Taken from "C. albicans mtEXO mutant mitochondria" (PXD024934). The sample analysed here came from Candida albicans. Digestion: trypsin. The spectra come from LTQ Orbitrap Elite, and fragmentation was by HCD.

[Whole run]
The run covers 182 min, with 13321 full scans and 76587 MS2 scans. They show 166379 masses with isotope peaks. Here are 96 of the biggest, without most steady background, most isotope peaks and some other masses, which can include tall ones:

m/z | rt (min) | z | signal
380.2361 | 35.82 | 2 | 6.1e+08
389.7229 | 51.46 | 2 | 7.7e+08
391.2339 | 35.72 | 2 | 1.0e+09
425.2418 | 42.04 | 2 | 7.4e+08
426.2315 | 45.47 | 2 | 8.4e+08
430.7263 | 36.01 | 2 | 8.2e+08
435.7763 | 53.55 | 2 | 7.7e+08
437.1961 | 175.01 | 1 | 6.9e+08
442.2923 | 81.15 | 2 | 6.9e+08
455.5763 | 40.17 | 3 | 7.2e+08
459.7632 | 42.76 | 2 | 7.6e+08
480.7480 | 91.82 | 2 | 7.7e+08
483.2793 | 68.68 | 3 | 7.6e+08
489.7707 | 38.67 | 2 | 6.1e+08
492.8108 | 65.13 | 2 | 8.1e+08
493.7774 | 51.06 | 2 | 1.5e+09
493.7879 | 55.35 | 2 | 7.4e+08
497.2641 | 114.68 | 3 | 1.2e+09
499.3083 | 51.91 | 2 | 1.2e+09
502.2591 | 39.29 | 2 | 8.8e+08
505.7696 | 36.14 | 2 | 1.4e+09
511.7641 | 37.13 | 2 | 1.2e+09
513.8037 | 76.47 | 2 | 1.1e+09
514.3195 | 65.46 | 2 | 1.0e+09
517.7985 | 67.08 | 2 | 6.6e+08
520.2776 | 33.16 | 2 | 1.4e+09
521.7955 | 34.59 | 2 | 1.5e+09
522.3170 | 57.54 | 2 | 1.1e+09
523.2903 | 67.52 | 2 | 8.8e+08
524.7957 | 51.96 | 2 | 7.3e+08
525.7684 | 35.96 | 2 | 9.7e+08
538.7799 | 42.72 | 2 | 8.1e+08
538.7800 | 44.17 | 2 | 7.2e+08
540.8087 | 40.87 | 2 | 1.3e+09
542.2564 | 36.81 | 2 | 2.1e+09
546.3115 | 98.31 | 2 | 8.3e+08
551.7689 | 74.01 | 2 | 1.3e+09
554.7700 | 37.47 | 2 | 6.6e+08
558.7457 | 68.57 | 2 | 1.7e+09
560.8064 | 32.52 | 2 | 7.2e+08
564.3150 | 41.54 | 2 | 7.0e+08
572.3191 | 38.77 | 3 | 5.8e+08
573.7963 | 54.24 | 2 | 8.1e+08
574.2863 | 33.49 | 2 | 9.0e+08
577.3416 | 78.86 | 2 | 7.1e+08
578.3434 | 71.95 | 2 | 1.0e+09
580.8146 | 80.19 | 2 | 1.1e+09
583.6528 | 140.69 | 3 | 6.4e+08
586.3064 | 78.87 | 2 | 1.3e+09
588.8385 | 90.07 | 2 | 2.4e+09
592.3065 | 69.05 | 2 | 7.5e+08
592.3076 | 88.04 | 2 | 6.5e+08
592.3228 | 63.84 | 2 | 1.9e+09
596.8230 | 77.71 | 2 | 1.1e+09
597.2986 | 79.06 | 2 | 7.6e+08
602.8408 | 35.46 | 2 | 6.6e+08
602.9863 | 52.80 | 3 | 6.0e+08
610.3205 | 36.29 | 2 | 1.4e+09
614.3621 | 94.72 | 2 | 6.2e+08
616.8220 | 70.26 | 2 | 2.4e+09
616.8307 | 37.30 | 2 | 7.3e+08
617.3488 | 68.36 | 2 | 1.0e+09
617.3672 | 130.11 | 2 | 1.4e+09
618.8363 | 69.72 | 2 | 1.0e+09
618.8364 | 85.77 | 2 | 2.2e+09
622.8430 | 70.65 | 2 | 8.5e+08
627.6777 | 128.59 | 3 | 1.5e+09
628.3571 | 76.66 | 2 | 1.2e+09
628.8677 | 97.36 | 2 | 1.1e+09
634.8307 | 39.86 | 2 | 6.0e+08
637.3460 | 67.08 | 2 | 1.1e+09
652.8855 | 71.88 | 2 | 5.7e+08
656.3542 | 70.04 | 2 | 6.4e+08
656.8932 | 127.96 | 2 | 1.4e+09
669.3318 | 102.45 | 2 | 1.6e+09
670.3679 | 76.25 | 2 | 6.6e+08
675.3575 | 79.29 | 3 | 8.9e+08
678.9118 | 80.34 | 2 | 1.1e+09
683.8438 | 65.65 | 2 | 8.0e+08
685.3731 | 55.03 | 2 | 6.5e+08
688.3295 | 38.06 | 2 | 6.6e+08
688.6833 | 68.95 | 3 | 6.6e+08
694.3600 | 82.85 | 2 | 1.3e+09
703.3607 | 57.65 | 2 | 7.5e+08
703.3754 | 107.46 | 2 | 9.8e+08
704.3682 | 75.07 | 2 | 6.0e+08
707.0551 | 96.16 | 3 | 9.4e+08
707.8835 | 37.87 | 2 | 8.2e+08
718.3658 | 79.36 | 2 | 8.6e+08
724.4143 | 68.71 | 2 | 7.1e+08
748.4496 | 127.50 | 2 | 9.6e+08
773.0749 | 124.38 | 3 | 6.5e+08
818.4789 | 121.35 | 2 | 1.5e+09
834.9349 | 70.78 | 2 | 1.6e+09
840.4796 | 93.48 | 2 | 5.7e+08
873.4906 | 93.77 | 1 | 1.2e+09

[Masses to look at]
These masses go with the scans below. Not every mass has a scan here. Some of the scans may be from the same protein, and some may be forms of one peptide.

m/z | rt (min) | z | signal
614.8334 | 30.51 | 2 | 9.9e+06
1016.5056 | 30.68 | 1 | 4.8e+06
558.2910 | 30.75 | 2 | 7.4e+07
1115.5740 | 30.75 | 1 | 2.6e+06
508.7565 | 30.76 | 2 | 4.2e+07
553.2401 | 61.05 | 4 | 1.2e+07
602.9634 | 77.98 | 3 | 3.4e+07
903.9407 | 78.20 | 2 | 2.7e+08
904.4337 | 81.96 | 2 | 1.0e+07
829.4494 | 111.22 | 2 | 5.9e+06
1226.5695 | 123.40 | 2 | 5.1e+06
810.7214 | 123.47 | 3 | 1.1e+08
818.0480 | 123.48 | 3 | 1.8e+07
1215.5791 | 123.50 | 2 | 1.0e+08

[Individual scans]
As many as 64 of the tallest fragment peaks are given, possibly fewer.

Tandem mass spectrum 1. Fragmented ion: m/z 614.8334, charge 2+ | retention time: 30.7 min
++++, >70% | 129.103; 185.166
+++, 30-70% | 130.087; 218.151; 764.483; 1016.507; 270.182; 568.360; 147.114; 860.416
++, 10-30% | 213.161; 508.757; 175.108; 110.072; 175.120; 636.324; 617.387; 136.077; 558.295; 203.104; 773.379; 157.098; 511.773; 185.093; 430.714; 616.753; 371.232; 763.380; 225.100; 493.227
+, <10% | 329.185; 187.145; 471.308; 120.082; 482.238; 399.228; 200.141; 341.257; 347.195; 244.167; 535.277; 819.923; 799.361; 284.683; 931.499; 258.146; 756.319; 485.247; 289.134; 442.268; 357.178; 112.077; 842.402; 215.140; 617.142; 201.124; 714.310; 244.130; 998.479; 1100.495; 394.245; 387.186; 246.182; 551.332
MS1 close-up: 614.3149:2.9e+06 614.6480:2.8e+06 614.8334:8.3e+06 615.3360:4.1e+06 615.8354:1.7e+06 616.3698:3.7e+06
Suggested sequence: LVGVSHTTSEAK [99%]
Peak identities:
y1 147.114
y2 218.151
y3 347.195
y5 535.277
y6 636.324
y7 773.379
y8 860.416
y8^2+ 430.714
y10 1016.507
y10^2+ 508.757
y11^2+ 558.295
b2 213.161
b3 270.182
y1-H2O 129.103
y1-NH3 130.087
y2-H2O 200.141
y2-NH3 201.124
y3-H2O 329.185
y8-H2O 842.402
a2 185.166
internal VG 157.098
internal TT-CO 175.108
internal TT-H2O 185.093
internal TT 203.104
internal SH 225.100
internal GVS 244.130
imm. H 110.072

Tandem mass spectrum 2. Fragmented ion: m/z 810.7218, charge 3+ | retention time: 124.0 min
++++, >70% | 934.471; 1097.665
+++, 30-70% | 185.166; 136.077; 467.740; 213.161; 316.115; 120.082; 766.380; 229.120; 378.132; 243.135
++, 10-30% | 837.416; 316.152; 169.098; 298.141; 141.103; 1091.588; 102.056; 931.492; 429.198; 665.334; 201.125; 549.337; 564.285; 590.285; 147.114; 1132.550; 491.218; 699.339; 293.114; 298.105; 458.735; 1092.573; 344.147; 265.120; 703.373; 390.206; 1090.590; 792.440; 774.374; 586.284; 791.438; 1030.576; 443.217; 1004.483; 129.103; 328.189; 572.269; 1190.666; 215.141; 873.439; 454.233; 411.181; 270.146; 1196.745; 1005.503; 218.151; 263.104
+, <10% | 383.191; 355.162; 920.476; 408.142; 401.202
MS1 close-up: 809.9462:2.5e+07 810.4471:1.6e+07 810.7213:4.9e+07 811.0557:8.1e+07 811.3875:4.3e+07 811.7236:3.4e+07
Suggested sequence: VLFDDLVEYEDGTPATTSQMAK [99%]
Peak identities:
y1 147.114
y2 218.151
y5 564.285
y6 665.334
y7 766.380
y8 837.416
y9 934.471
y9^2+ 467.740
b2 213.161
b5 590.285
b6 703.373
y1-H2O 129.103
y2-NH3 201.125
y9-H2O^2+ 458.735
b5-H2O 572.269
a2 185.166
internal PA-CO 141.103
internal PA 169.098
internal DL 229.120
internal FD 263.104
internal EY-CO 265.120
internal TPA 270.146
internal EY 293.114
internal DLV 328.189
internal DDL 344.147
internal FDD 378.132
internal YED 408.142
internal DDLV 443.217
internal LFDD 491.218
internal PATTSQ 586.284
imm. E 102.056
imm. F 120.082
imm. Y 136.077

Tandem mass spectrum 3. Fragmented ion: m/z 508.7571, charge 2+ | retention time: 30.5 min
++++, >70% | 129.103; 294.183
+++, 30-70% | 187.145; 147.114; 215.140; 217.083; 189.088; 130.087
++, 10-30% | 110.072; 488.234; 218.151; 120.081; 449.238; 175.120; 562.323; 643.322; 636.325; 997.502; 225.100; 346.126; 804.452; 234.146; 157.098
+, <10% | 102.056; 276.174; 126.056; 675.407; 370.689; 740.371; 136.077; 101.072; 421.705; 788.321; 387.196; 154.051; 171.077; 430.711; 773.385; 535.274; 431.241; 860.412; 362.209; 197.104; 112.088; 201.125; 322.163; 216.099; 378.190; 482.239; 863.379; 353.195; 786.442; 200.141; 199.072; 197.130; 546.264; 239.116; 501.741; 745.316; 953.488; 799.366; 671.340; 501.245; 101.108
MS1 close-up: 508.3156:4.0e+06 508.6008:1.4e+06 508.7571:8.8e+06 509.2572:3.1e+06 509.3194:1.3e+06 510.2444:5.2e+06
Relative to scan 1, the neutral mass is about 212.15 Da lighter. Recurring here: scan 1's y1, y2, y5, y6, y7, y8 and y8^2+.
Suggested sequence: GVSHTTSEAK [99%]
Peak identities:
y1 147.114
y2 218.151
y5 535.274
y6 636.325
y7 773.385
y7^2+ 387.196
y8 860.412
y8^2+ 430.711
b2 157.098
b5 482.239
b8 799.366
y1-NH3 130.087
y2-H2O 200.141
y2-NH3 201.125
y7-H2O^2+ 378.190
y8-H2O^2+ 421.705
a2 129.103
imm. K 101.108
imm. E 102.056
imm. H 110.072

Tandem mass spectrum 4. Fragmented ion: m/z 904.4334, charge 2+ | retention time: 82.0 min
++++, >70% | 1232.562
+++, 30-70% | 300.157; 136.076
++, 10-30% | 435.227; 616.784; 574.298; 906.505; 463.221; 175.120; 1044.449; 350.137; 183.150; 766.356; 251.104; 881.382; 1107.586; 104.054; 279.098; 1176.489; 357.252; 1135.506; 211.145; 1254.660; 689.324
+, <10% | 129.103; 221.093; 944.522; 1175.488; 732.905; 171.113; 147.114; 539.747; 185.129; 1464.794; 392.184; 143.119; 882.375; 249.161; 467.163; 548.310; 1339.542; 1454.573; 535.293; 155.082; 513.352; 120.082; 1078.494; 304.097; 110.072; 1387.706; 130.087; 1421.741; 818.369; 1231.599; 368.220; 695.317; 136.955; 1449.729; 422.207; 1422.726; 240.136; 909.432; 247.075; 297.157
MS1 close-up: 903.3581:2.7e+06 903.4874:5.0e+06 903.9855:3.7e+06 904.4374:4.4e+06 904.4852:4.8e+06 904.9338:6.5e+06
Suggested sequence: LADYIPGPYEN[Deamidated]EQAAR [98%]
Peak identities:
y1 175.120
y5 574.298
y6 689.324
y7 818.369
y9 1078.494
y9^2+ 539.747
y10 1135.506
y11 1232.562
y11^2+ 616.784
b2 185.129
b3 300.157
b4 463.221
a4 435.227
internal PG 155.082
internal IP-CO 183.150
internal IP 211.145
internal DY-CO 251.104
internal DY 279.098
internal ADY 350.137
internal DYI 392.184
imm. Y 136.076

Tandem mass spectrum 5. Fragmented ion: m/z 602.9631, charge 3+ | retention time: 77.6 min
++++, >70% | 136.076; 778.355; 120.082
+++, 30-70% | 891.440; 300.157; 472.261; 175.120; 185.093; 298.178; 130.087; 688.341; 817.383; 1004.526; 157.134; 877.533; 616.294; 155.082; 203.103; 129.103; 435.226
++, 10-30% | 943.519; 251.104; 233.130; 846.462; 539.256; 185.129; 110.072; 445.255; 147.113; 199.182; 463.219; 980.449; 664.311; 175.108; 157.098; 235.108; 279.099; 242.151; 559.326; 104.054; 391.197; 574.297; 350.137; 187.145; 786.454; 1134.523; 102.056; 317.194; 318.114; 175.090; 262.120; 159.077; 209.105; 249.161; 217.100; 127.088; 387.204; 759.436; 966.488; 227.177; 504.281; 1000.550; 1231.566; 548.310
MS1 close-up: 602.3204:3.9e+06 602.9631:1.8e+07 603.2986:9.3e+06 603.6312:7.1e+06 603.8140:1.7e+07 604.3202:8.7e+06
Against scan 4, the neutral mass is about 0.98 Da lighter. Recurring here: that scan's b2, b3, b4, y1 and y5. Moved by the same mass, divided by the ion's charge: that scan's y6 to 688.341, y7 to 817.383, y9^2+ to 539.256, y10 to 1134.523, y11 to 1231.566.
Suggested sequence: LADYIPGPYENEQAAR [99%]
Peak identities:
y1 175.120
y3 317.194
y4 445.255
y5 574.297
y6 688.341
y7 817.383
y8 980.449
y9^2+ 539.256
y10 1134.523
y11 1231.566
y11^2+ 616.294
b2 185.129
b3 300.157
b4 463.219
a2 157.134
a4 435.226
internal ADY 350.137
imm. E 102.056
imm. Y 136.076
Looks chimeric with: TTLLNC[Carbamidomethyl]LSER [z=2] - b2 203.103, y3 391.197, y4 504.281, y5 664.311, y6 778.355, y7 891.440, y8 1004.526

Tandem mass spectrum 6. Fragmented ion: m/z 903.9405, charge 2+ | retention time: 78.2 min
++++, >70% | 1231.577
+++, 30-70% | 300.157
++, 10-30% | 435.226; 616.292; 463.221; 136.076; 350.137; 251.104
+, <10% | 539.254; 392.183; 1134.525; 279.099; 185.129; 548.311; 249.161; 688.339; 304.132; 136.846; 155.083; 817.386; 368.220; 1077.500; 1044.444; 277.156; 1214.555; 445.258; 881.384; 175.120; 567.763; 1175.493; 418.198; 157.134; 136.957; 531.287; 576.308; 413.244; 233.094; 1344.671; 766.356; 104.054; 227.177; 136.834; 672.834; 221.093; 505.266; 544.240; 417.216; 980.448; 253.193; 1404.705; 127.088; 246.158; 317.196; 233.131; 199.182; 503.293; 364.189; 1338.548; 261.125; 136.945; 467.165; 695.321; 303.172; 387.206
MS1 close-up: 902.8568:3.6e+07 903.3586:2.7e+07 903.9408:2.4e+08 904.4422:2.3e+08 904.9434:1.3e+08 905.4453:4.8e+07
Same neutral mass as scan 5, in a different charge state. Recurring here: that scan's y4, y6, y7, y8, y9^2+, y10, y11 and y11^2+.
Suggested sequence: LADYIPGPYENEQAAR [99%]
Peak identities:
y1 175.120
y2 246.158
y3 317.196
y4 445.258
y6 688.339
y7 817.386
y8 980.448
y9 1077.500
y9^2+ 539.254
y10 1134.525
y10^2+ 567.763
y11 1231.577
y11^2+ 616.292
y12 1344.671
y12^2+ 672.834
b2 185.129
b3 300.157
b4 463.221
b5 576.308
y11-NH3 1214.555
a2 157.134
a4 435.226
a5 548.311
internal PG-CO 127.088
internal PG 155.083
internal PY-CO 233.131
internal YI-CO 249.161
internal DY-CO 251.104
internal PY 261.125
internal YI 277.156
internal DY 279.099
internal ADY 350.137
internal DYI 392.183
internal PGPYE 544.240
imm. Y 136.076

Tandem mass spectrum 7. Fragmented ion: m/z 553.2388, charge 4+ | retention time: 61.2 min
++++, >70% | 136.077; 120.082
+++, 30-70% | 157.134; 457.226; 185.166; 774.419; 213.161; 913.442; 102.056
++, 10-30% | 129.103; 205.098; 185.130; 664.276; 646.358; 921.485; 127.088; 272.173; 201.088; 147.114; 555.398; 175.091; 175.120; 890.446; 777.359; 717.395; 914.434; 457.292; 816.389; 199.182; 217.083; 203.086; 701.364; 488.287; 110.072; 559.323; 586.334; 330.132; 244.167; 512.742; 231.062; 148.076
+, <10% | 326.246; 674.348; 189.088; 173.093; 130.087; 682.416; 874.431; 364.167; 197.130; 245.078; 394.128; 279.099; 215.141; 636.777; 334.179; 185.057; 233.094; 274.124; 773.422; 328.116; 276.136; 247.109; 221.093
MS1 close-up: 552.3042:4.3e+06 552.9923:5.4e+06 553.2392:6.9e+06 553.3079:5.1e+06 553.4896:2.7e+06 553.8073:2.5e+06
Suggested sequence: AMAEELEYDDEPDDEGKPR picked at isotope +1 [99%]
Peak identities:
y1 175.120
y2 272.173
y4 457.292
y5 586.334
y6 701.364
y7 816.389
y8 913.442
y8^2+ 457.226
y11^2+ 636.777
b2 203.086
b3 274.124
y9-H2O^2+ 512.742
a2 175.091
internal PDD 328.116
internal AEE 330.132
internal YDD 394.128
imm. E 102.056
imm. Y 136.077

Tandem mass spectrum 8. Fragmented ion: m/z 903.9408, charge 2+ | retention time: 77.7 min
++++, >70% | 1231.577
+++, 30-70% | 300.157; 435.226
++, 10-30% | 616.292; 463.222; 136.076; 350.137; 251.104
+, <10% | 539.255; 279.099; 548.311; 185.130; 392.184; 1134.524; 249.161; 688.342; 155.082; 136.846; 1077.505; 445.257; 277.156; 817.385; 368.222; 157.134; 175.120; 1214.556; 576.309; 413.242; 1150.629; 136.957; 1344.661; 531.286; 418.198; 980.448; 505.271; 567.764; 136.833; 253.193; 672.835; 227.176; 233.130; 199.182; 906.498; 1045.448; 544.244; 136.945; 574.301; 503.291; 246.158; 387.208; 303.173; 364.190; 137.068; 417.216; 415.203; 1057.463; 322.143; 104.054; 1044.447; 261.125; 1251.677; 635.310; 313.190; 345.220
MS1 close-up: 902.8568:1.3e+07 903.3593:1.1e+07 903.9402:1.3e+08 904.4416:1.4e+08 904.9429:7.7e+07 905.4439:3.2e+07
Same neutral mass as scan 5, at another charge and at about the same time. Recurring here: that scan's y5, y6, y7, y8, y9^2+, y10, y11 and y11^2+.
Suggested sequence: LADYIPGPYENEQAAR [99%]
Peak identities:
y1 175.120
y2 246.158
y4 445.257
y5 574.301
y6 688.342
y7 817.385
y8 980.448
y9 1077.505
y9^2+ 539.255
y10 1134.524
y10^2+ 567.764
y11 1231.577
y11^2+ 616.292
y12 1344.661
y12^2+ 672.835
b2 185.130
b3 300.157
b4 463.222
b5 576.309
y11-NH3 1214.556
a2 157.134
a4 435.226
a5 548.311
internal PG 155.082
internal PY-CO 233.130
internal YI-CO 249.161
internal DY-CO 251.104
internal PY 261.125
internal YI 277.156
internal DY 279.099
internal ADY 350.137
internal DYI 392.184
internal PGPY 415.203
internal PGPYE 544.244
imm. Y 136.076

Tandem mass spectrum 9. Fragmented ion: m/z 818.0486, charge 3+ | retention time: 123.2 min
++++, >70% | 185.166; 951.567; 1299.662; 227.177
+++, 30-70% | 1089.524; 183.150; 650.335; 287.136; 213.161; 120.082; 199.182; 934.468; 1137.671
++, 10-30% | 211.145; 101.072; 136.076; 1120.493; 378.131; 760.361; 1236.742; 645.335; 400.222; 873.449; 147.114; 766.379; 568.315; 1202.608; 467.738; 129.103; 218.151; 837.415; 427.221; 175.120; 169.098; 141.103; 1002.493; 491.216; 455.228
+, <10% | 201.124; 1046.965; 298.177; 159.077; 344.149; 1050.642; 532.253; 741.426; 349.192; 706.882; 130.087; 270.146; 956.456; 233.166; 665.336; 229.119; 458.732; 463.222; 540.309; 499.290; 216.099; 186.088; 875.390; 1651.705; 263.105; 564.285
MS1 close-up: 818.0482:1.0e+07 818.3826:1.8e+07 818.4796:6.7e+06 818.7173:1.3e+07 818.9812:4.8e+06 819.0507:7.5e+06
Against scan 2, this peptide measures about 21.98 Da heavier. Shared peaks include that scan's y1, y2, y5, y6, y7, y8, y9 and y9^2+.
Suggested sequence: VLFDDLVEYEDGTPATTSQMAK plus a sodium ion in place of a proton (+21.982 Da), site not determined [90%]
Peak identities:
y1 147.114
y2 218.151
y3 349.192
y5 564.285
y6 665.336
y7 766.379
y8 837.415
y9 934.468
y9^2+ 467.738
y16^2+ 875.390
y19^2+ 1046.965
y20^2+ 1120.493
b2 213.161
y1-H2O 129.103
y1-NH3 130.087
y2-NH3 201.124
y9-H2O^2+ 458.732
a2 185.166
internal TPA 270.146
internal DDL 344.149
internal FDD 378.131
internal LFDD 491.216
imm. Q 101.072
imm. F 120.082
imm. Y 136.076

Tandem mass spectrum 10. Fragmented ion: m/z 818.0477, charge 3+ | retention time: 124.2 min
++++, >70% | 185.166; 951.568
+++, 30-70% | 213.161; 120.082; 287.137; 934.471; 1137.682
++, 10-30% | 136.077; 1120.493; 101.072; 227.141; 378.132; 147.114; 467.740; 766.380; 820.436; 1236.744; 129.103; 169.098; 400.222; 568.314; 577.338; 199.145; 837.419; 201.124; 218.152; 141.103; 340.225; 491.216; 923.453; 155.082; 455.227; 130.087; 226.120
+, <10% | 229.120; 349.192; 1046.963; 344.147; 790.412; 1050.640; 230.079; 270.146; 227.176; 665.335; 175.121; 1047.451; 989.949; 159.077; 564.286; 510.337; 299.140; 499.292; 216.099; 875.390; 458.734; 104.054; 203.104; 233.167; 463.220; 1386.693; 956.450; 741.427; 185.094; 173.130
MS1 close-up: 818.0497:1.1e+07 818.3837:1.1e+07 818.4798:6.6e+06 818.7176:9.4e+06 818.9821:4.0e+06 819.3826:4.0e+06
The same precursor as scan 9. A modification may sit on another residue here, which would move the fragments between the two sites. The peaks in common include scan 9's y6, y7, y8, y9, y9^2+, y16^2+, y19^2+ and y20^2+.
Suggested sequence: VLFDDLVEYEDGTPATTSQMAK plus a sodium ion in place of a proton (+21.982 Da), site not determined [90%]
Peak identities:
y1 147.114
y2 218.152
y3 349.192
y5 564.286
y6 665.335
y7 766.380
y8 837.419
y9 934.471
y9^2+ 467.740
y16^2+ 875.390
y19^2+ 1046.963
y20^2+ 1120.493
b2 213.161
y1-H2O 129.103
y1-NH3 130.087
y2-NH3 201.124
y9-H2O^2+ 458.734
a2 185.166
internal PA-CO 141.103
internal GT 159.077
internal PA 169.098
internal TT-H2O 185.094
internal TT 203.104
internal SQ 216.099
internal DL 229.120
internal TPA 270.146
internal DDL 344.147
internal FDD 378.132
internal LFDD 491.216
imm. Q 101.072
imm. M 104.054
imm. F 120.082
imm. Y 136.077

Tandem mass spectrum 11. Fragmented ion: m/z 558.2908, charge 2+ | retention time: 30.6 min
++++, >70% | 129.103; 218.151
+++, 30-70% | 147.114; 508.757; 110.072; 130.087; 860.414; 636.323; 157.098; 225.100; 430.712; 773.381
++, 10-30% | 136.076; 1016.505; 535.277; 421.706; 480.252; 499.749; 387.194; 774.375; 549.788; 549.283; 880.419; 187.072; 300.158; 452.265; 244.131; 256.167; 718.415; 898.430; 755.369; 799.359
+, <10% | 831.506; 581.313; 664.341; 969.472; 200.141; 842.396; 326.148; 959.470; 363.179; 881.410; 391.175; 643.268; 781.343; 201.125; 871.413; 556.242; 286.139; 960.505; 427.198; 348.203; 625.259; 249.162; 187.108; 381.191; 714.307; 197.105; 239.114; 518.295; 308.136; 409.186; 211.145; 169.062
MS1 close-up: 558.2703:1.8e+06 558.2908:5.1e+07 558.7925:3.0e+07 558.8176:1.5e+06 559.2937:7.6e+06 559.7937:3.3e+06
Compared with scan 3, this peptide measures about 99.07 Da heavier. The two peak together, so the shorter may have broken off the longer in the ion source. The peaks in common include that scan's y1, y2, y5, y6, y7, y7^2+, y8 and y8^2+. Shifted by that mass: that scan's b2 to 256.167 (b3 here), b5 to 581.313 (b6 here), b8 to 898.430 (b9 here).
Suggested sequence: VGVSHTTSEAK [99%]
Peak identities:
y1 147.114
y2 218.151
y5 535.277
y6 636.323
y7 773.381
y7^2+ 387.194
y8 860.414
y8^2+ 430.712
y10 1016.505
y10^2+ 508.757
b2 157.098
b3 256.167
b6 581.313
b9 898.430
b10 969.472
y1-NH3 130.087
y2-H2O 200.141
y2-NH3 201.125
y7-H2O 755.369
y8-H2O 842.396
y8-H2O^2+ 421.706
y10-H2O^2+ 499.749
b7-H2O 664.341
b9-H2O 880.419
a2 129.103
prec-H2O^2+ 549.283
internal VS 187.108
internal SH-CO 197.105
internal SH 225.100
internal HT 239.114
internal GVS 244.131
internal SHT-H2O 308.136
internal SHT 326.148
internal GVSH 381.191
internal SHTT 427.198
imm. H 110.072
prec-H2O^2+ 13C 549.788

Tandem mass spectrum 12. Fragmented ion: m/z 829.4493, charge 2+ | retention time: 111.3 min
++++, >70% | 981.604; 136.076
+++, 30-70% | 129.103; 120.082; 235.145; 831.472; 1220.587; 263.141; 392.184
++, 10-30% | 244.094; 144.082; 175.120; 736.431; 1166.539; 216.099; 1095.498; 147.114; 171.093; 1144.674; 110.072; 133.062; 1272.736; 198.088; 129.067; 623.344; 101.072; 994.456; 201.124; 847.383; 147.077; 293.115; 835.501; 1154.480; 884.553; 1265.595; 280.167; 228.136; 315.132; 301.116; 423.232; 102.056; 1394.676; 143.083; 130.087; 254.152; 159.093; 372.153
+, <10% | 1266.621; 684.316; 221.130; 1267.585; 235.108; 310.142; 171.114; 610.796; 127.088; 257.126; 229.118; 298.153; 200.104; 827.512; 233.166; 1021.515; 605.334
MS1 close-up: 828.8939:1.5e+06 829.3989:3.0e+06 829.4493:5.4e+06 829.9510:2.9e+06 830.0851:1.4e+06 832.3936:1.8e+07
Suggested sequence: AANQ[Deamidated]GAYPPDLSLIVK [60%]; or AAN[Deamidated]QGAYPPDLSLIVK [15%]; or AANQGAYPPDLSLIVK picked at isotope +1 [10%]
Peak identities (best match):
y1 147.114
y8 884.553
y9 981.604
y10 1144.674
y12 1272.736
b2 143.083
b3 257.126
y1-H2O 129.103
y1-NH3 130.087
internal NQ[Deamidated]G 301.116
internal PPD 310.142
internal ANQ[Deamidated] 315.132
internal ANQ[Deamidated]G 372.153
internal PPDLSL 623.344
imm. Y 136.076

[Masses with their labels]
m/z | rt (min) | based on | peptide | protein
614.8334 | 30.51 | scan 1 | LVGVSHTTSEAK | CYT1
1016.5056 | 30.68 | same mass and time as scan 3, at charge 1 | GVSHTTSEAK | CYT1
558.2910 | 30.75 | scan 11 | VGVSHTTSEAK | CYT1
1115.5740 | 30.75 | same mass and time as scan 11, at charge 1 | VGVSHTTSEAK | CYT1
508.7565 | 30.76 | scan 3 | GVSHTTSEAK | CYT1
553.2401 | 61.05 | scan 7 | AMAEELEYDDEPDDEGKPR picked at isotope +1 | CYT1
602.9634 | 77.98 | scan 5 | LADYIPGPYENEQAAR | CYT1
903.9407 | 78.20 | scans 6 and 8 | LADYIPGPYENEQAAR | CYT1
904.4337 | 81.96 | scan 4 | LADYIPGPYEN[Deamidated]EQAAR | CYT1
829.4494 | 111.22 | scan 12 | AANQ[Deamidated]GAYPPDLSLIVK (modification uncertain) | CYT1
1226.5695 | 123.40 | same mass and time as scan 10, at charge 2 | VLFDDLVEYEDGTPATTSQMAK with a sodium ion in place of a proton (+21.982 Da); the site is not settled | CYT1
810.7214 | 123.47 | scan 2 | VLFDDLVEYEDGTPATTSQMAK | CYT1
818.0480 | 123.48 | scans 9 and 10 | VLFDDLVEYEDGTPATTSQMAK with a sodium ion in place of a proton (+21.982 Da); the site is not settled | CYT1
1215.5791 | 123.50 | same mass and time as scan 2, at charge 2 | VLFDDLVEYEDGTPATTSQMAK | CYT1

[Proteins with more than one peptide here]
- Scans 1, 2, 3, 4, 5, 6, 7, 8, 9, 10, 11 and 12: 7 peptides of Cytochrome b-c1 complex catalytic subunit, mitochondrial (CYT1, A0A1D8PHA3). These scans cover residues 96-126, 132-163 and 209-230 of its 288 residues.